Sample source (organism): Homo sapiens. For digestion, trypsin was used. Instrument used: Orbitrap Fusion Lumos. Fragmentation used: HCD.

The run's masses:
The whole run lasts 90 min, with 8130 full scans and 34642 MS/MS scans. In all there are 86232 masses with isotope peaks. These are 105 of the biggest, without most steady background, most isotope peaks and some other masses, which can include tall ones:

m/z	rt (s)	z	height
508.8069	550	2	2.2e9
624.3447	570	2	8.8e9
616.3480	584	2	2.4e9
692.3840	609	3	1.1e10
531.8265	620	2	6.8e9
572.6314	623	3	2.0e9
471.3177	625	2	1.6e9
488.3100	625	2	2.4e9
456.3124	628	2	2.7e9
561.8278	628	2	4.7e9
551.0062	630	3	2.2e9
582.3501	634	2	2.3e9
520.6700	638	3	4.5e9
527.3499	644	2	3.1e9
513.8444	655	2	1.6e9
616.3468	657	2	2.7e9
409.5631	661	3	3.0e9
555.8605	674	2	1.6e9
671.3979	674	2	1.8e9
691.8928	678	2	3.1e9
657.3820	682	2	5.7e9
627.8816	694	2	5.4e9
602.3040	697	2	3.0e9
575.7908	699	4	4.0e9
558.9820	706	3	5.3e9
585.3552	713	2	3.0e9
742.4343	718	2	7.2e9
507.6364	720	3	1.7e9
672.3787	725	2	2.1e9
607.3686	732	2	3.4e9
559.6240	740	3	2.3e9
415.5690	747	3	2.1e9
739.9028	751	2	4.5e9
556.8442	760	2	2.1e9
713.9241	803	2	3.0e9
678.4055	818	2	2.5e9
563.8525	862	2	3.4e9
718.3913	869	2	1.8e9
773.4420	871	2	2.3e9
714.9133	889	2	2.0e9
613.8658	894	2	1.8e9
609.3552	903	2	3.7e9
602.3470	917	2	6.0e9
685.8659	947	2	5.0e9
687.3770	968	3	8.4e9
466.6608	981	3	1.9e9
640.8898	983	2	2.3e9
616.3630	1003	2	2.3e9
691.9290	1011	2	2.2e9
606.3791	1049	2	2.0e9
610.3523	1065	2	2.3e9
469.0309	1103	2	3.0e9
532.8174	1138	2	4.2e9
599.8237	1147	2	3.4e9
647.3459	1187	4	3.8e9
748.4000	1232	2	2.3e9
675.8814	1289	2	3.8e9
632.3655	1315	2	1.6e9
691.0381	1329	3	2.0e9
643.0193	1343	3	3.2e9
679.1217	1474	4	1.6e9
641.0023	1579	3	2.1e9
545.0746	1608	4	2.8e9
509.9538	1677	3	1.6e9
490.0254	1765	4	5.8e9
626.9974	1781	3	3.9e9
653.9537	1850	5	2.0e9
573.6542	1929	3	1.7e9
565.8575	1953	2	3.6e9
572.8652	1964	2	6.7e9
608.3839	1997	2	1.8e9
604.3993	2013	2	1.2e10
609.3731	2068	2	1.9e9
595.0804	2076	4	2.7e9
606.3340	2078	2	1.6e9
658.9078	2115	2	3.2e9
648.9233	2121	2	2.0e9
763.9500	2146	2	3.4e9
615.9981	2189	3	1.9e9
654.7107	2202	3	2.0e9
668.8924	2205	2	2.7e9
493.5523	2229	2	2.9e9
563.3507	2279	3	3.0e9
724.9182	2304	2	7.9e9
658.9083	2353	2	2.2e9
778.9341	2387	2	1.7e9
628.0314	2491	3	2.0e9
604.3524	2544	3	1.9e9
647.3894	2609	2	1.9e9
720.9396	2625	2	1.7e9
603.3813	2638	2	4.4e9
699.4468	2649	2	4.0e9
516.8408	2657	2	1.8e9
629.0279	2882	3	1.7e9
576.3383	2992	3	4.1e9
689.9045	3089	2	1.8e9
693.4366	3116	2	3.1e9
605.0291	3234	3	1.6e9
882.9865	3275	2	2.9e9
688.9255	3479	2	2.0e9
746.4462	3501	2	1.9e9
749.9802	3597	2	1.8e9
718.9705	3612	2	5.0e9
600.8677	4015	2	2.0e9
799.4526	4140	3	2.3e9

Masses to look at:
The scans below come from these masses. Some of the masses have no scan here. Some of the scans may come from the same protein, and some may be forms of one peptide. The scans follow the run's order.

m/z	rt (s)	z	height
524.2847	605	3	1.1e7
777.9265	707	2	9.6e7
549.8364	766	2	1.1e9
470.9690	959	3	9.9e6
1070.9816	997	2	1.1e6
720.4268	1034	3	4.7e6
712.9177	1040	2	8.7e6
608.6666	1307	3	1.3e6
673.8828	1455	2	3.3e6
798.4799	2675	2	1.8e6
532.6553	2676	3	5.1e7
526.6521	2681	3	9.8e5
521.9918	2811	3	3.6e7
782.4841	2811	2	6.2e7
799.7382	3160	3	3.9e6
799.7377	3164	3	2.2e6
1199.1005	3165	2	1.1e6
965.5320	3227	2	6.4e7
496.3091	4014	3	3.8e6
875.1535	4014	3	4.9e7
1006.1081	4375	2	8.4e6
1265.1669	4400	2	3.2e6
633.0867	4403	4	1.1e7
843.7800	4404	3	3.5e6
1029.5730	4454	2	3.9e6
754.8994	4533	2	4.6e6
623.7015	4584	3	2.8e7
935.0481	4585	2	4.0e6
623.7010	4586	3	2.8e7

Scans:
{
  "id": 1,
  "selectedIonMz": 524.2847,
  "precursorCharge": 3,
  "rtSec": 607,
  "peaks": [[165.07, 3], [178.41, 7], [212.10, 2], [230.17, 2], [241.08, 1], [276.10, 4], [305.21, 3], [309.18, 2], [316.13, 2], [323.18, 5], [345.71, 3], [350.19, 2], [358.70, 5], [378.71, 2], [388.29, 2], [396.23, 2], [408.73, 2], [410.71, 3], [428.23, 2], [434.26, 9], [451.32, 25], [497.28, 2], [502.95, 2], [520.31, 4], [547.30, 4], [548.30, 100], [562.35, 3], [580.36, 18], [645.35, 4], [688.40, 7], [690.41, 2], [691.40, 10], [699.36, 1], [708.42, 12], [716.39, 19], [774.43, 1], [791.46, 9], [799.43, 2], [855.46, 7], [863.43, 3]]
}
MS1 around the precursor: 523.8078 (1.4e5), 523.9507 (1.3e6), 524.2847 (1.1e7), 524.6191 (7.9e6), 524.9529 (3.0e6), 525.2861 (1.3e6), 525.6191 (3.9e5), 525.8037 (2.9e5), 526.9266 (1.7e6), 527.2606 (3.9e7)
Peak labels: y1 +K(tmtpro) (451.32), y2 +E (580.36), y3 +Q (708.42), y4 +M(ox) (855.46), y4^2+ (428.23), b1 +(tmtpro)-E (434.26), b2 +N (548.30), b3 +P (645.35), b4 +A (716.39), b5 +M(ox) (863.43), y2-18 (562.35), y3-18 (690.41), y3-17 (691.40), y3-18^2+ (345.71), y4-64 (791.46), y4-64^2+ (396.23), b4-17 (699.36), b5-64 (799.43), a2 (520.31), a4 (688.40), parent-64^3+ (502.95), int. NP (212.10), int. M(ox)Q (276.10), int. PAM(ox) (316.13), tag ion (305.21)
Sequences that fit:
- (tmtpro)-ENPAM(ox)QEK(tmtpro) [firm]
From: C-Jun-amino-terminal kinase-interacting protein 4 (SPAG9, O60271)

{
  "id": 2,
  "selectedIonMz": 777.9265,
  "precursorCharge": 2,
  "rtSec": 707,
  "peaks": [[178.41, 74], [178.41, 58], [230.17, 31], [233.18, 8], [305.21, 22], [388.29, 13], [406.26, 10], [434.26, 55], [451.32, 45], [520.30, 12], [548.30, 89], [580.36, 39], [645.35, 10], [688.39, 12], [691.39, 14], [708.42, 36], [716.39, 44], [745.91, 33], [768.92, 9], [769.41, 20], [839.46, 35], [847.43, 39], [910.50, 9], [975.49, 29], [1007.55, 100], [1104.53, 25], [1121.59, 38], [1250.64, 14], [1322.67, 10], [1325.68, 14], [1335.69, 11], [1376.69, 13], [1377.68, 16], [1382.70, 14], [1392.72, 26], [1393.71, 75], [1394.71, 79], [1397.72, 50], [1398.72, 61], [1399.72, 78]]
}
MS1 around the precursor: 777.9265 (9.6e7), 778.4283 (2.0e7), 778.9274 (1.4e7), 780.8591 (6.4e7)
Compared with scan 1, the neutral mass is about 15.99 Da lighter. Recurring here: scan 1's b1, b2, b3, b4, y1, y2 and y3. Shifted by that mass: that scan's b5 to 847.43, y4 to 839.46.
Peak labels: y1 +K(tmtpro) (451.32), y2 +E (580.36), y3 +Q (708.42), y4 +M (839.46), y5 +A (910.50), y6 +P (1007.55), y7 +N (1121.59), b1 +(tmtpro)-E (434.26), b2 +N (548.30), b3 +P (645.35), b4 +A (716.39), b5 +M (847.43), b6 +Q (975.49), b7 +E (1104.53), y3-17 (691.39), a1 (406.26), a2 (520.30), a4 (688.39), parent-18^2+ (768.92), parent-17^2+ (769.41), tag ion (305.21)
Sequences that fit:
- (tmtpro)-ENPAMQEK(tmtpro) [firm]
From: C-Jun-amino-terminal kinase-interacting protein 4 (SPAG9, O60271)

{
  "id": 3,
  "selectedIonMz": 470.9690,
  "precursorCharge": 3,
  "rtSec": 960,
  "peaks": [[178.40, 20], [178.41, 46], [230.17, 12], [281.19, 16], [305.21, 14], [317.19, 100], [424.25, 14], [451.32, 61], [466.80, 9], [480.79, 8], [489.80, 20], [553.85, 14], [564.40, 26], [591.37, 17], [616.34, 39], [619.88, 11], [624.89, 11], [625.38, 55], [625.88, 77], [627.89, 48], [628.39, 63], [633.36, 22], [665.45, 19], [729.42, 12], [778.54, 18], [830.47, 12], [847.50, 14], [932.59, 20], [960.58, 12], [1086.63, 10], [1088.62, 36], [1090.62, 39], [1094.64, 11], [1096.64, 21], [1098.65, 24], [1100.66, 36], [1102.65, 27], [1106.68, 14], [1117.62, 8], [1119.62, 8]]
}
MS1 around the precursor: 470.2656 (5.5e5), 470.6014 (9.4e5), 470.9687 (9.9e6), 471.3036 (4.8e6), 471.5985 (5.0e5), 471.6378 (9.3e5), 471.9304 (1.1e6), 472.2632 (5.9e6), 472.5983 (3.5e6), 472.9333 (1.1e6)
Peak labels: y1 +K(tmtpro) (451.32), y2 +I (564.40), y3 +T (665.45), y4 +I (778.54), b3 +(tmtpro)-RGD (633.36), b3^2+ (317.19), b5 +IT (847.50), b5^2+ (424.25), b6 +I (960.58), b6^2+ (480.79), b3-17 (616.34), b4-17 (729.42), b5-17 (830.47), a6 (932.59), tag ion (305.21)
Sequences that fit:
- (tmtpro)-RGDITIK(tmtpro) [firm]
From: Lipase member H (LIPH, Q8WWY8)

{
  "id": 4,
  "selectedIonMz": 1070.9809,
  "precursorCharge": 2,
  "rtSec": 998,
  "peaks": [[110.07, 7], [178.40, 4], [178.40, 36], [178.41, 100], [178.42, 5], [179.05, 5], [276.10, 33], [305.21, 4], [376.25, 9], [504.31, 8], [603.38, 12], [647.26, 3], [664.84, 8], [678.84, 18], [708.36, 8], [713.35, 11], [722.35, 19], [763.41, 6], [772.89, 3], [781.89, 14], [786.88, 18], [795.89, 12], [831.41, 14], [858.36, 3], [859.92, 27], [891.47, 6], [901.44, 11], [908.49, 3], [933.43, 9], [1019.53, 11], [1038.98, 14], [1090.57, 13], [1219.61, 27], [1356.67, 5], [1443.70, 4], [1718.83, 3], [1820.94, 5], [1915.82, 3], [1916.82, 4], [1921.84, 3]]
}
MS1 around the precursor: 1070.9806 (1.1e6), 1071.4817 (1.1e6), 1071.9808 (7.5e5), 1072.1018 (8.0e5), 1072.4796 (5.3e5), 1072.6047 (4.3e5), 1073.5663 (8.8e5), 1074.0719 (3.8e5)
Peak labels: y1 +C(cam) (179.05), y2 +P (276.10), b1 +(tmtpro)-A (376.25), b2 +Q (504.31), b3 +V (603.38), b4 +C(cam) (763.41), b5 +Q (891.47), b6 +Q (1019.53), b7 +A (1090.57), b8 +E (1219.61), b9 +H (1356.67), b9^2+ (678.84), b10 +S (1443.70), b10^2+ (722.35), b11^2+ +F (795.89), b12^2+ +A (831.41), b13 +G (1718.83), b13^2+ (859.92), b14^2+ +M(ox) (933.43), y8-64 (858.36), b10-18^2+ (713.35), b11-18^2+ (786.88), parent-64^2+ (1038.98), imm(H) (110.07), tag ion (305.21)
Sequences that fit:
- (tmtpro)-AQVC(cam)QQAEHSFAGM(ox)PC(cam) [firm]
From: Galactokinase (GALK1, P51570)

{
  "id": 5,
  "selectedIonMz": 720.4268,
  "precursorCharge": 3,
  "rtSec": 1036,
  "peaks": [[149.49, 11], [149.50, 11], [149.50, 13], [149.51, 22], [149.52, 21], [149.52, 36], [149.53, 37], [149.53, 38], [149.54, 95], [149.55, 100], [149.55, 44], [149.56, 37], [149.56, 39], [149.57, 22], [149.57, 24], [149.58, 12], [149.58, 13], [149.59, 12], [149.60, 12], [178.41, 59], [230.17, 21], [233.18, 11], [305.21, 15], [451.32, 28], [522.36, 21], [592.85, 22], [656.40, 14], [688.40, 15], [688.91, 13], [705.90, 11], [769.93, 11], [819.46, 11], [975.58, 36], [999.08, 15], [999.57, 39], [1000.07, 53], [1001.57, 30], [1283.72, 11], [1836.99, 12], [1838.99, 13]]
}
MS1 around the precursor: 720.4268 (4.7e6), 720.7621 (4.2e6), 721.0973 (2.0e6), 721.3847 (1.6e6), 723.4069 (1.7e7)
Peak labels: y1 +K(tmtpro) (451.32), y2 +A (522.36), y6 (975.58), b5^2+ (592.85), b7^2+ +PE (705.90), b8^2+ +Q (769.93), b9^2+ +V (819.46), tag ion (305.21)
Sequences that fit:
- (tmtpro)-TSVC(cam)K(tmtpro)PEQVAK(tmtpro) [fair]
From: 3-ketodihydrosphingosine reductase (KDSR, Q06136), if the peptide is right

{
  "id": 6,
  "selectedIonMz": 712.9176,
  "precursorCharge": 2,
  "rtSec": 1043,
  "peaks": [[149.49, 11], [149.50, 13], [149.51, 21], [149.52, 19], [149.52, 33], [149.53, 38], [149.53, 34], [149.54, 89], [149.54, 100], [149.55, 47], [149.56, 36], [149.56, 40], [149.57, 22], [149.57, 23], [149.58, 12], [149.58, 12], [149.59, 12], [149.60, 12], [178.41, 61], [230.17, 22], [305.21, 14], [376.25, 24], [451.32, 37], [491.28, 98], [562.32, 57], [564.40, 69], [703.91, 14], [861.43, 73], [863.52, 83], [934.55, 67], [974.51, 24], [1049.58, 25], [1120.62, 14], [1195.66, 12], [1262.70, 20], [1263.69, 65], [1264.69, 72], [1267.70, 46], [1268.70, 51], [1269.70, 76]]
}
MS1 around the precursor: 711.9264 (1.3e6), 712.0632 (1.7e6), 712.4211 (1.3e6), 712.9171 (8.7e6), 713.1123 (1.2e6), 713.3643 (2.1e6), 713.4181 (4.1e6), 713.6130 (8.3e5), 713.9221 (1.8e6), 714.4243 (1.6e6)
Peak labels: y1 +K(tmtpro) (451.32), y2 +L (564.40), y5 +PSD (863.52), y6 +A (934.55), y7 +D (1049.58), b1 +(tmtpro)-A (376.25), b2 +D (491.28), b3 +A (562.32), b6 +PSD (861.43), b7 +L (974.51), parent-18^2+ (703.91), tag ion (305.21)
Sequences that fit:
- (tmtpro)-ADAPSDLK(tmtpro) [firm]
From: [F-actin]-monooxygenase MICAL3 (MICAL3, Q7RTP6)

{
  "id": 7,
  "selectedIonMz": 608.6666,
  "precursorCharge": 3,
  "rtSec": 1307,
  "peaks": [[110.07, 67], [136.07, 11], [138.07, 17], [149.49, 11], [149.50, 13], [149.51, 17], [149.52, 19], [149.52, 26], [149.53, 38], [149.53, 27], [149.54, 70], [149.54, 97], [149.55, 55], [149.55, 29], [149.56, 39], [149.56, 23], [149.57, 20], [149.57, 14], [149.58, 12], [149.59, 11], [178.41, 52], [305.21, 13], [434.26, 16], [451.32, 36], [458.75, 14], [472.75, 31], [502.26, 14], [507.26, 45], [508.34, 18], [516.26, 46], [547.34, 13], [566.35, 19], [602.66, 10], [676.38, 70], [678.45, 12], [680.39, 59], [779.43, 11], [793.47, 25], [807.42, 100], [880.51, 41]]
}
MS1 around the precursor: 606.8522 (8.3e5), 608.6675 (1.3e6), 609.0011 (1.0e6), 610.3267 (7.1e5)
Peak labels: y1 +K(tmtpro) (451.32), y2 +D (566.35), y3 +N (680.39), y4 +I (793.47), y5 +S (880.51), b1 +(tmtpro)-E (434.26), b2 +I (547.34), b3 +E (676.38), b4 +M (807.42), b5^2+ +H (472.75), b6^2+ +S (516.26), b6-18^2+ (507.26), a4 (779.43), parent-18^3+ (602.66), imm(H) (110.07), tag ion (305.21)
Sequences that fit:
- (tmtpro)-EIEMHSINDK(tmtpro) [firm]
From: 3-ketodihydrosphingosine reductase (KDSR, Q06136)

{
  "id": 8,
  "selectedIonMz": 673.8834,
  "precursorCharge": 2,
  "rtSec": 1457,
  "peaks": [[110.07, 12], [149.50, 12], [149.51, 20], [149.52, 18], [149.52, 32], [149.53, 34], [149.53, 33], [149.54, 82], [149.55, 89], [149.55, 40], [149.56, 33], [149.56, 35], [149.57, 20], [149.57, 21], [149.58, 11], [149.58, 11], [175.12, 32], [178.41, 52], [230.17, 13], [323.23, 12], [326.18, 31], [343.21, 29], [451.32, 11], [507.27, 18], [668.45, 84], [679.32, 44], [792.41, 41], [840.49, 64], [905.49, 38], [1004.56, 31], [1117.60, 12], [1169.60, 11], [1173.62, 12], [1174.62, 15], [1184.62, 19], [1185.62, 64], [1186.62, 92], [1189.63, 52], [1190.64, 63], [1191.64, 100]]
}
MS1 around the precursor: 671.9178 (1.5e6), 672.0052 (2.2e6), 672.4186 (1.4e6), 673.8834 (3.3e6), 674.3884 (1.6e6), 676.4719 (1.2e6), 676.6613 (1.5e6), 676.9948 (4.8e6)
Peak labels: y1 +R (175.12), y3 +PA (343.21), y6 +LIV (668.45), y8 +GD (840.49), b2 +(tmtpro)-SD (507.27), b4 +GD (679.32), b5 +L (792.41), b6 +I (905.49), b7 +V (1004.56), y3-17 (326.18)
Sequences that fit:
- (tmtpro)-SDGDLIVPAR [firm]
From: Methylmalonic aciduria type A protein, mitochondrial (MMAA, Q8IVH4)

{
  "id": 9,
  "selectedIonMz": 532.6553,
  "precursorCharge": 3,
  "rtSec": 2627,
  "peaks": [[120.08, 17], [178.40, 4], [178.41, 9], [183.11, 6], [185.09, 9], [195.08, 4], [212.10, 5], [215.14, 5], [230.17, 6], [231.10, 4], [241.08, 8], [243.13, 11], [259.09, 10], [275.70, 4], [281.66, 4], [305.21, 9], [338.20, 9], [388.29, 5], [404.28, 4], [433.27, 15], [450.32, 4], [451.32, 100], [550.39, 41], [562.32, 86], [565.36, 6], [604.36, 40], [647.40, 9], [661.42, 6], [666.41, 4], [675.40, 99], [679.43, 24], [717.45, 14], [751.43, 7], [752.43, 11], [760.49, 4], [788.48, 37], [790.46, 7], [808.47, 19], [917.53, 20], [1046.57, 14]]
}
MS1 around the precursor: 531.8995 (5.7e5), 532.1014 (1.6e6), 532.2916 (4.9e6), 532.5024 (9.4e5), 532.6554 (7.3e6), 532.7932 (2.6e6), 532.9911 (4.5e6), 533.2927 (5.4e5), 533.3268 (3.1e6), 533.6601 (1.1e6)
Peak labels: y1 +K(tmtpro) (451.32), y2 +V (550.39), y2^2+ (275.70), y3 +E (679.43), y4 +E (808.47), b1 +(tmtpro)-Q (433.27), b2 +E (562.32), b3 +L (675.40), b4 +L (788.48), b5 +E (917.53), b6 +E (1046.57), y3-18 (661.42), y4-18 (790.46), a3 (647.40), a4 (760.49), int. EL-28 (215.14), int. EE-28 (231.10), int. EE-18 (241.08), int. EL (243.13), int. EE (259.09), tag ion (305.21)
Sequences that fit:
- (tmtpro)-QELLEEVK(tmtpro) [firm]
From: Vasodilator-stimulated phosphoprotein (VASP, P50552)

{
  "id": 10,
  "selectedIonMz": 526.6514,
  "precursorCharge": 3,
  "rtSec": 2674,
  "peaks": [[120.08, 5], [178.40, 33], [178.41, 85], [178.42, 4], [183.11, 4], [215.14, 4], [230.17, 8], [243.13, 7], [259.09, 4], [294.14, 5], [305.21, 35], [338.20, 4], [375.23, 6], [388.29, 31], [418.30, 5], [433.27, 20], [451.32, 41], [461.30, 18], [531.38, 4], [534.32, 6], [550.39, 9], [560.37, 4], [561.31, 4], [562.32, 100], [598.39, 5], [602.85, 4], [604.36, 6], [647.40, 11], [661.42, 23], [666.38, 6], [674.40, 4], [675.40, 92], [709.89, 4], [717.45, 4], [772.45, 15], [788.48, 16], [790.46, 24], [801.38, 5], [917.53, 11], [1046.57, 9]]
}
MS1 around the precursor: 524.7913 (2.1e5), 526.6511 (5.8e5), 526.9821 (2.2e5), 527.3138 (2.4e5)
Relative to scan 9, this peptide measures about 18.01 Da lighter. The peaks in common include scan 9's b1, b2, b3, b4, b5, y1 and y2. Shifted by that mass: that scan's y3 to 661.42, y4 to 790.46.
Peak labels: y1 +K(tmtpro) (451.32), y2 +V (550.39), y3 +E(-h2o) (661.42), y4 +E (790.46), b1 +(tmtpro)-Q (433.27), b2 +E (562.32), b3 +L (675.40), b4 +L (788.48), b5 +E (917.53), y4-18 (772.45), a2 (534.32), a3 (647.40), int. EL-28 (215.14), int. EL (243.13), tag ion (305.21)
Sequences that fit:
- (tmtpro)-QELLEE(-h2o)VK(tmtpro) [good]
From: Vasodilator-stimulated phosphoprotein (VASP, P50552)

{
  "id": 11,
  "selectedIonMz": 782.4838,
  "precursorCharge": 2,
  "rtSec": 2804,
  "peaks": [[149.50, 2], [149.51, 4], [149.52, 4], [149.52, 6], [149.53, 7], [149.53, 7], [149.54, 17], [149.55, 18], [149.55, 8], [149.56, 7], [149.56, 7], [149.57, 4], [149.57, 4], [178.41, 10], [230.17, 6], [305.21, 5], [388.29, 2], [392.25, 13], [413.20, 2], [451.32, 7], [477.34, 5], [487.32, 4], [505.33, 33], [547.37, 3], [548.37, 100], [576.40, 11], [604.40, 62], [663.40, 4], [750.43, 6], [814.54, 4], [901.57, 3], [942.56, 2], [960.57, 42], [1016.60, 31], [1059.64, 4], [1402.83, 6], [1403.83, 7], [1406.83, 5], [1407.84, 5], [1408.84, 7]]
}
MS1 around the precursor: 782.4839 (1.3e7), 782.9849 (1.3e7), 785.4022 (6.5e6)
Peak labels: y1 +K(tmtpro) (451.32), y2 +P (548.37), y3 +D (663.40), y4 +S (750.43), y6 +PL (960.57), y7 +V (1059.64), b1 +(tmtpro)-S (392.25), b2 +L (505.33), b3 +V (604.40), b5 +PL (814.54), b6 +S (901.57), b7 +D (1016.60), y6-18 (942.56), b2-18 (487.32), a2 (477.34), a3 (576.40), int. PLSD (413.20), tag ion (305.21)
Sequences that fit:
- (tmtpro)-SLVPLSDPK(tmtpro) [firm]
From: Galactokinase (GALK1, P51570)

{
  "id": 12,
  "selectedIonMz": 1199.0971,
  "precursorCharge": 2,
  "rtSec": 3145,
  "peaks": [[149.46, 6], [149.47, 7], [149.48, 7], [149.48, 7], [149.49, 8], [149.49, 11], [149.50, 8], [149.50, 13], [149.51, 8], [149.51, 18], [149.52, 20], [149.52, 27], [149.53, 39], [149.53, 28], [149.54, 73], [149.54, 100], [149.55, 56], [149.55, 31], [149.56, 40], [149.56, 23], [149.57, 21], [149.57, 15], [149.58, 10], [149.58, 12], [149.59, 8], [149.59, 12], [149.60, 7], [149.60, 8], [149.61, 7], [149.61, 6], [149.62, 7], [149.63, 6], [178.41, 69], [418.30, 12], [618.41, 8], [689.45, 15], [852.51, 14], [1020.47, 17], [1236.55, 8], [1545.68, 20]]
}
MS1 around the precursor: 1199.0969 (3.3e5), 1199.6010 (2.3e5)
Peak labels: y9 (1020.47), y11 +TD (1236.55), y14 +PPD (1545.68), b1 +(tmtpro)-I (418.30), b3 +TV (618.41), b4 +A (689.45), b5 +Y (852.51)
Sequences that fit:
- (tmtpro)-ITVAYPPDTDTPGFAEENR [good]
From: 3-ketodihydrosphingosine reductase (KDSR, Q06136)

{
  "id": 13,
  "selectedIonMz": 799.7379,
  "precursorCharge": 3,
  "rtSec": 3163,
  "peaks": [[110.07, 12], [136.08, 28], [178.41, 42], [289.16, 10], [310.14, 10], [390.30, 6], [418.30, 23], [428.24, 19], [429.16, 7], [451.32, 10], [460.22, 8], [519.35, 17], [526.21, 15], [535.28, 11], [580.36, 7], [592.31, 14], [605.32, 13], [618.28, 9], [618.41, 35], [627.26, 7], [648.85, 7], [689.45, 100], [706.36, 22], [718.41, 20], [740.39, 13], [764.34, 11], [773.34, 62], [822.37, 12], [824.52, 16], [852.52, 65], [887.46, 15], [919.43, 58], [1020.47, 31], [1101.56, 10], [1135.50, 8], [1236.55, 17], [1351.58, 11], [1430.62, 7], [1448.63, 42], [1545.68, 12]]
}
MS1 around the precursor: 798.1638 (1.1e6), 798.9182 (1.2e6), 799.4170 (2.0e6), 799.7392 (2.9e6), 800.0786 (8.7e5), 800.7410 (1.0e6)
Same neutral mass as scan 12, in a different charge state and at about the same time. Recurring here: that scan's b1, b3, b4, b5, y9, y11 and y14.
Peak labels: y2 +NR (289.16), y5 +AEE (618.28), y7 +GF (822.37), y8 +P (919.43), y8^2+ (460.22), y9 +T (1020.47), y10 +D (1135.50), y11 +T (1236.55), y12 +D (1351.58), y13 +P (1448.63), y14 +P (1545.68), y14^2+ (773.34), b1 +(tmtpro)-I (418.30), b2 +T (519.35), b3 +V (618.41), b4 +A (689.45), b5 +Y (852.52), y13-18 (1430.62), y14-18^2+ (764.34), a1 (390.30), a5 (824.52), int. PPD (310.14), int. PDTD (429.16), int. PPDTD (526.21), int. PPDTDT (627.26), imm(Y) (136.08)
Sequences that fit:
- (tmtpro)-ITVAYPPDTDTPGFAEENR [firm]
From: 3-ketodihydrosphingosine reductase (KDSR, Q06136)

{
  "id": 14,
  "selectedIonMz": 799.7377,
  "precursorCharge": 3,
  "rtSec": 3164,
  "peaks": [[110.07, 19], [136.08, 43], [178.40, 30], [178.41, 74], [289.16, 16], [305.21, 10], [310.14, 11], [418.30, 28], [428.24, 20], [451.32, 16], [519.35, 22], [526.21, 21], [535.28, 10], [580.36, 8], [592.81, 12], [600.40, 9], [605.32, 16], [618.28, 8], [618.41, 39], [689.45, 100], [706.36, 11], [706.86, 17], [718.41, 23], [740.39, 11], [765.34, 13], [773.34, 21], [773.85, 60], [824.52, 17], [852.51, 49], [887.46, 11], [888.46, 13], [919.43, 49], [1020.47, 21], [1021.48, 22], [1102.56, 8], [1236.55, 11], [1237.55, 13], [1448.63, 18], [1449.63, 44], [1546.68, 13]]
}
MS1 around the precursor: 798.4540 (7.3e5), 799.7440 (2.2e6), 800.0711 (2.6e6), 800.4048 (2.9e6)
The same precursor as scan 13 and at about the same time. The peaks in common include scan 13's b5, y2, y5, y8, y9, y11, y13 and y14^2+.
Peak labels: y2 +NR (289.16), y5 +AEE (618.28), y8 +PGF (919.43), y9 +T (1020.47), y11 +TD (1236.55), y13 +PD (1448.63), y14^2+ +P (773.34), b1 +(tmtpro)-I (418.30), b2 +T (519.35), b3 +V (618.41), b4 +A (689.45), b5 +Y (852.51), b3-18 (600.40), a5 (824.52), int. PPD (310.14), int. PPDTD (526.21), imm(Y) (136.08), tag ion (305.21), y9 isotope (1021.48), y11 isotope (1237.55)
Sequences that fit:
- (tmtpro)-ITVAYPPDTDTPGFAEENR [firm]
From: 3-ketodihydrosphingosine reductase (KDSR, Q06136)

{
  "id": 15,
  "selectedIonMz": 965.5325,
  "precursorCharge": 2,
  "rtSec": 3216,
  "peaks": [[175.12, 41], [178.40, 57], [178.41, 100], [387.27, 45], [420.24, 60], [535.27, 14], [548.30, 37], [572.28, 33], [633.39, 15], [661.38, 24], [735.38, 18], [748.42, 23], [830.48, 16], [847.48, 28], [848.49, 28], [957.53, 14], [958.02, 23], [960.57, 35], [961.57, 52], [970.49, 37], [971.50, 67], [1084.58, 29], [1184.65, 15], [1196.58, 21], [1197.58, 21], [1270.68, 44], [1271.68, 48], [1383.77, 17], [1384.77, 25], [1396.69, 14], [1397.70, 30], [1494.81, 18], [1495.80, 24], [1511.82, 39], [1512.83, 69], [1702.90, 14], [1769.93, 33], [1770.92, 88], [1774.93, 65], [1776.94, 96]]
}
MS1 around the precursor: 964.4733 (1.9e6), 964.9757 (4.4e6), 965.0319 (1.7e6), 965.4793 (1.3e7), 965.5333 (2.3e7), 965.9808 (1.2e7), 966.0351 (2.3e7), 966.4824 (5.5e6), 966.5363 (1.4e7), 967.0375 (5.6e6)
Peak labels: y1 +R (175.12), y3 +LV (387.27), y8 (970.49), b1 +(tmtpro)-D (420.24), b2 +Q (548.30), b3 +I (661.38), b4 +S (748.42), b5 +V (847.48), b6 +L (960.57), a3 (633.39), b5 isotope (848.49)
Sequences that fit:
- (tmtpro)-DQISVLPNEQDLVR [firm]
From: C-Jun-amino-terminal kinase-interacting protein 4 (SPAG9, O60271)

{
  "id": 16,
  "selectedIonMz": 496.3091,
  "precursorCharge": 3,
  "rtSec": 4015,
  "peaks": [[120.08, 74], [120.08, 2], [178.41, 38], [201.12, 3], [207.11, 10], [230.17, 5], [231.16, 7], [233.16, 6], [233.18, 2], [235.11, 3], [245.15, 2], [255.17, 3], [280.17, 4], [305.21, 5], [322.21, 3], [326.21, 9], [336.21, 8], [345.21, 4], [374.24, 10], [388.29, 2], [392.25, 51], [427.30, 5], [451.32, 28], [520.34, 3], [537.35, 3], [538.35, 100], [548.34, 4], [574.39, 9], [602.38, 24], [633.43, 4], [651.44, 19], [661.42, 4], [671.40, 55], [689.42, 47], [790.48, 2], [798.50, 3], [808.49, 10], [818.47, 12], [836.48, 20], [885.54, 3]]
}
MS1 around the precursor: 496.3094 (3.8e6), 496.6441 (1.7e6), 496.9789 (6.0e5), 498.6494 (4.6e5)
Peak labels: y1 +K(tmtpro) (451.32), y2 +S (538.35), y3 +L (651.44), y4 +F (798.50), y5 +S (885.54), y7^2+ +PI (548.34), b1 +(tmtpro)-S (392.25), b3 +PI (602.38), b4 +S (689.42), b5 +F (836.48), y2-18 (520.34), y3-18 (633.43), b4-18 (671.40), b5-18 (818.47), a3 (574.39), a4 (661.42), a5 (808.49), int. IS (201.12), int. SF-28 (207.11), int. SF (235.11), imm(F) (120.08), tag ion (305.21)
Sequences that fit:
- (tmtpro)-SPISFLSK(tmtpro) [firm]
From: [F-actin]-monooxygenase MICAL3 (MICAL3, Q7RTP6)

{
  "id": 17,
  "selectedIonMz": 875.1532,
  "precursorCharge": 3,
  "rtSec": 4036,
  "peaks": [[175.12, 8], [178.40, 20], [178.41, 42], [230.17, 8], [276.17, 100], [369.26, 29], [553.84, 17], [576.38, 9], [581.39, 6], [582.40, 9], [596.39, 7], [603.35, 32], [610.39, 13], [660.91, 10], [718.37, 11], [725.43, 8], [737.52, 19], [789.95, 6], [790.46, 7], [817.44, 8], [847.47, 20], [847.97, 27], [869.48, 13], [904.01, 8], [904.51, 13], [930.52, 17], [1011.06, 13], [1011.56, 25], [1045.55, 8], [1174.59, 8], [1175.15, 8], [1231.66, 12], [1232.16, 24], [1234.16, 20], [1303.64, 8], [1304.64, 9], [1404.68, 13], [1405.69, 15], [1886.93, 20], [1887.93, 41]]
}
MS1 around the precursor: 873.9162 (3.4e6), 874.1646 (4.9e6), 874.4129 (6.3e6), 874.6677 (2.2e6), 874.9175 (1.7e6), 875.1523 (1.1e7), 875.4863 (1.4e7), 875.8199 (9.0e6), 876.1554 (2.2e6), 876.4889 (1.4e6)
Peak labels: y1 +R (175.12), y2 +T (276.17), y5 +IVD (603.35), y6 +D (718.37), y7 +V (817.44), y8 +L (930.52), y9 +D (1045.55), y10 +E (1174.59), y11 +E (1303.64), y12 +T (1404.68), y17 (1886.93), b1 +(tmtpro)-K(tmtpro) (737.52), b1^2+ (369.26), b5^2+ (553.84), b6^2+ +L (610.39), b7^2+ +T (660.91), b8^2+ +E (725.43), b9^2+ +E (789.95), b10^2+ +D (847.47), b11^2+ +L (904.01), b13^2+ +VD (1011.06), parent-17^3+ (869.48), b9^2+ isotope (790.46), b10^2+ isotope (847.97), b11^2+ isotope (904.51), b13^2+ isotope (1011.56), y11 isotope (1304.64), y12 isotope (1405.69), y17 isotope (1887.93)
Sequences that fit:
- (tmtpro)-K(tmtpro)PGTNLTEEDLVDIVDTR [firm]
From: UPF0489 protein C5orf22 (C5orf22, Q49AR2)

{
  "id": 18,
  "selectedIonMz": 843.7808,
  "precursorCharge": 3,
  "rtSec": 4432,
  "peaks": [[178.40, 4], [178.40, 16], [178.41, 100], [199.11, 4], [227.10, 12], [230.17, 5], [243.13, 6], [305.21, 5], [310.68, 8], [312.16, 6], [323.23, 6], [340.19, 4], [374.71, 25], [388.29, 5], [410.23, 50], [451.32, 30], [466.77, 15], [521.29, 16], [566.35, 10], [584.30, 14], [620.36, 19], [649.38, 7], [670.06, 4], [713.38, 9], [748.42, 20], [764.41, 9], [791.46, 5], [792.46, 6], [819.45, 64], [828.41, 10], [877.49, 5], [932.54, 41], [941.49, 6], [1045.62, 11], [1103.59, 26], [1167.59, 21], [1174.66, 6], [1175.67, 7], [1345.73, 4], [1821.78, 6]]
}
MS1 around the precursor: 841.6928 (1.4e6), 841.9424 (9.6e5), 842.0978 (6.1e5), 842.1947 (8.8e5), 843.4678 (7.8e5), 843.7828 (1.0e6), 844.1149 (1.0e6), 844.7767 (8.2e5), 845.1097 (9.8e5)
Peak labels: y1 +K(tmtpro) (451.32), y2 +D (566.35), y3 +M(ox) (713.38), y4 +D (828.41), y5 +L (941.49), y7 +PE (1167.59), y7^2+ (584.30), b2 +(tmtpro)-SE (521.29), b3 +V (620.36), b4 +Q (748.42), b5 +A (819.45), b6 +I (932.54), b7 +I (1045.62), b8 +E (1174.66), y3-64 (649.38), y4-64 (764.41), y5-64 (877.49), y7-64 (1103.59), a5 (791.46), int. TP (199.11), int. PE (227.10), int. IE (243.13), int. PEL (340.19), tag ion (305.21), b8 isotope (1175.67)
Sequences that fit:
- (tmtpro)-SEVQAIIESTPELDM(ox)DK(tmtpro) [firm]
From: C-Jun-amino-terminal kinase-interacting protein 4 (SPAG9, O60271)

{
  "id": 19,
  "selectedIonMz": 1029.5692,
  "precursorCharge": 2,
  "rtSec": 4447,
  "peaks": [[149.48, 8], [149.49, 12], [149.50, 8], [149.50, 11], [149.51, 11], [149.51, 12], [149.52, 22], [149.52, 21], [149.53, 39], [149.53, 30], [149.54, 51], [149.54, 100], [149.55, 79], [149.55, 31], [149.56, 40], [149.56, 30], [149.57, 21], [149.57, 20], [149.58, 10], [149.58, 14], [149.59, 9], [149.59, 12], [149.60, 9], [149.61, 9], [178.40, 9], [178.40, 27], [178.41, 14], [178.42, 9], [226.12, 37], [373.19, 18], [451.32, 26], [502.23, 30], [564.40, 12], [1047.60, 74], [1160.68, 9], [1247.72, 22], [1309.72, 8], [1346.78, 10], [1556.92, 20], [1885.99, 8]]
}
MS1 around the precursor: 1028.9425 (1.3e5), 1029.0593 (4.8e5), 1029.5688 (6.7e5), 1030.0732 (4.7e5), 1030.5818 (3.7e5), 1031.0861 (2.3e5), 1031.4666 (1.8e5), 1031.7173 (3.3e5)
Peak labels: none made
Sequences that fit: none found

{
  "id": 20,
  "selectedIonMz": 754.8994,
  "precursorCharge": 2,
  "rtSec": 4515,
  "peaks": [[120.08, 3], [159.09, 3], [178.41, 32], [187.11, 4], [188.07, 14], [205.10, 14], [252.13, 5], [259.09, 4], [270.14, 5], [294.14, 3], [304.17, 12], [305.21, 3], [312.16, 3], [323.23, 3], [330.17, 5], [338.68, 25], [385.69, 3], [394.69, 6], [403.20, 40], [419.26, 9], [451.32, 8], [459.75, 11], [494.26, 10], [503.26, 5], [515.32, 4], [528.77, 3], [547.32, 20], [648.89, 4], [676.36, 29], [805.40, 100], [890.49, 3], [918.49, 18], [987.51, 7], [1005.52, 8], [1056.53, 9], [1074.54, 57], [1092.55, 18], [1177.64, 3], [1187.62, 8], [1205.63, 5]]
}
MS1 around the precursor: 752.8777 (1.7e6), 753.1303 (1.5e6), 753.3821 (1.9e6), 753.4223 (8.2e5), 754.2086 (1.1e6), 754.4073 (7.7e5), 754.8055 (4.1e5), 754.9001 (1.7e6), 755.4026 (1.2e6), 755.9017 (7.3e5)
Peak labels: y1 +W (205.10), y2 +V (304.17), b1 +(tmtpro)-N (419.26), b2 +Q (547.32), b3 +E (676.36), b4 +E (805.40), b5 +L (918.49), b6 +S (1005.52), b7 +S (1092.55), b8 +L (1205.63), b6-18 (987.51), b7-18 (1074.54), b8-18 (1187.62), a5 (890.49), a8 (1177.64), int. EE (259.09), imm(W) (159.09), tag ion (305.21)
Sequences that fit:
- (tmtpro)-NQEELSSLVW [firm]
From: C-Jun-amino-terminal kinase-interacting protein 4 (SPAG9, O60271)

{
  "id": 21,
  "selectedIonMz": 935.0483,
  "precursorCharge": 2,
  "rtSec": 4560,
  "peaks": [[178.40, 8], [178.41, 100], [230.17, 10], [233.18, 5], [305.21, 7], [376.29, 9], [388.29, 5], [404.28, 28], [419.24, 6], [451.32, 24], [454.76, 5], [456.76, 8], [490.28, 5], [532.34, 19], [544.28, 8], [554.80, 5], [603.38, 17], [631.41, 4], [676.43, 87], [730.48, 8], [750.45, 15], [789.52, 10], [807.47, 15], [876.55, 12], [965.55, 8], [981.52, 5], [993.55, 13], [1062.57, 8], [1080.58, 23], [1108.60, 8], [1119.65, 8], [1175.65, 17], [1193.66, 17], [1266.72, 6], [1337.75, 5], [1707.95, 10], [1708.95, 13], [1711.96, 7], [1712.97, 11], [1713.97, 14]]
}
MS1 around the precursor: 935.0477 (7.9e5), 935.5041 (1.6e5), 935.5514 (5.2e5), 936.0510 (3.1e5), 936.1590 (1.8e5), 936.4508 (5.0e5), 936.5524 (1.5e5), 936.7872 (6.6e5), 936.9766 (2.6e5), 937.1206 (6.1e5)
Peak labels: y1 +K(tmtpro) (451.32), y3 +PQ (676.43), y4 +L (789.52), y5 +S (876.55), y7 +GW (1119.65), y8 +F (1266.72), y9 +A (1337.75), b1 +(tmtpro)-V (404.28), b2 +Q (532.34), b3 +A (603.38), b4 +F (750.45), b5 +G (807.47), b6 +W (993.55), b7 +S (1080.58), b8 +L (1193.66), b7-18 (1062.57), b8-18 (1175.65), a1 (376.29), a6 (965.55), tag ion (305.21)
Sequences that fit:
- (tmtpro)-VQAFGWSLPQK(tmtpro) [firm]
From: C-Jun-amino-terminal kinase-interacting protein 4 (SPAG9, O60271)

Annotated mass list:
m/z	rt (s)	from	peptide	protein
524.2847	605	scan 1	(tmtpro)-ENPAM(ox)QEK(tmtpro)	SPAG9
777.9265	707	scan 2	(tmtpro)-ENPAMQEK(tmtpro)	SPAG9
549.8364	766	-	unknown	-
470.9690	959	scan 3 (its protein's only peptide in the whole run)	(tmtpro)-RGDITIK(tmtpro)	LIPH (rests on one peptide)
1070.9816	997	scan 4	(tmtpro)-AQVC(cam)QQAEHSFAGM(ox)PC(cam)	GALK1
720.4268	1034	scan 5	(tmtpro)-TSVC(cam)K(tmtpro)PEQVAK(tmtpro) (uncertain)	KDSR, if the peptide is right
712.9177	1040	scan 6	(tmtpro)-ADAPSDLK(tmtpro)	MICAL3
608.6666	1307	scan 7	(tmtpro)-EIEMHSINDK(tmtpro)	KDSR
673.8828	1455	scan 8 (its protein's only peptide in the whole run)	(tmtpro)-SDGDLIVPAR	MMAA (rests on one peptide)
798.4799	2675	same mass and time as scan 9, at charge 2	(tmtpro)-QELLEEVK(tmtpro)	VASP
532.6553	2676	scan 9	(tmtpro)-QELLEEVK(tmtpro)	VASP
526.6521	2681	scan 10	(tmtpro)-QELLEE(-h2o)VK(tmtpro)	VASP
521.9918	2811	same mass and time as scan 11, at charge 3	(tmtpro)-SLVPLSDPK(tmtpro)	GALK1
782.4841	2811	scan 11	(tmtpro)-SLVPLSDPK(tmtpro)	GALK1
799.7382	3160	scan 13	(tmtpro)-ITVAYPPDTDTPGFAEENR	KDSR
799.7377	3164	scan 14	(tmtpro)-ITVAYPPDTDTPGFAEENR	KDSR
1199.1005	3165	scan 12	(tmtpro)-ITVAYPPDTDTPGFAEENR	KDSR
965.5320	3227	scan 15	(tmtpro)-DQISVLPNEQDLVR	SPAG9
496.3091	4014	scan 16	(tmtpro)-SPISFLSK(tmtpro)	MICAL3
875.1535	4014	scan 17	(tmtpro)-K(tmtpro)PGTNLTEEDLVDIVDTR	C5orf22
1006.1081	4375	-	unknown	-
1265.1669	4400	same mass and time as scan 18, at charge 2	(tmtpro)-SEVQAIIESTPELDM(ox)DK(tmtpro)	SPAG9
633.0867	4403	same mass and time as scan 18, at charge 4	(tmtpro)-SEVQAIIESTPELDM(ox)DK(tmtpro)	SPAG9
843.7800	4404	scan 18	(tmtpro)-SEVQAIIESTPELDM(ox)DK(tmtpro)	SPAG9
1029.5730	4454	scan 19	unknown	-
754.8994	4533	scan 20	(tmtpro)-NQEELSSLVW	SPAG9
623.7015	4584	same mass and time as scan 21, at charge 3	(tmtpro)-VQAFGWSLPQK(tmtpro)	SPAG9
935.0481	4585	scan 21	(tmtpro)-VQAFGWSLPQK(tmtpro)	SPAG9
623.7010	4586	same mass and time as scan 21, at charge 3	(tmtpro)-VQAFGWSLPQK(tmtpro)	SPAG9

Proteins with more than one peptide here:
- Scans 1, 2, 15, 18, 20 and 21: 5 peptides of C-Jun-amino-terminal kinase-interacting protein 4 (SPAG9, O60271). These scans cover residues 339-355, 540-547, 643-653, 750-759 and 946-959 of its 1321 residues.
- Scans 4 and 11: 2 peptides of Galactokinase (GALK1, P51570). These scans cover residues 167-182 and 209-217 of its 392 residues.
- Scans 6 and 16: 2 peptides of [F-actin]-monooxygenase MICAL3 (MICAL3, Q7RTP6). These scans cover residues 649-656 and 1210-1217 of its 2002 residues.
- Scans 7, 12, 13 and 14: 2 peptides of 3-ketodihydrosphingosine reductase (KDSR, Q06136). These scans cover residues 75-84 and 211-229 of its 332 residues. Scan 5 may belong here too.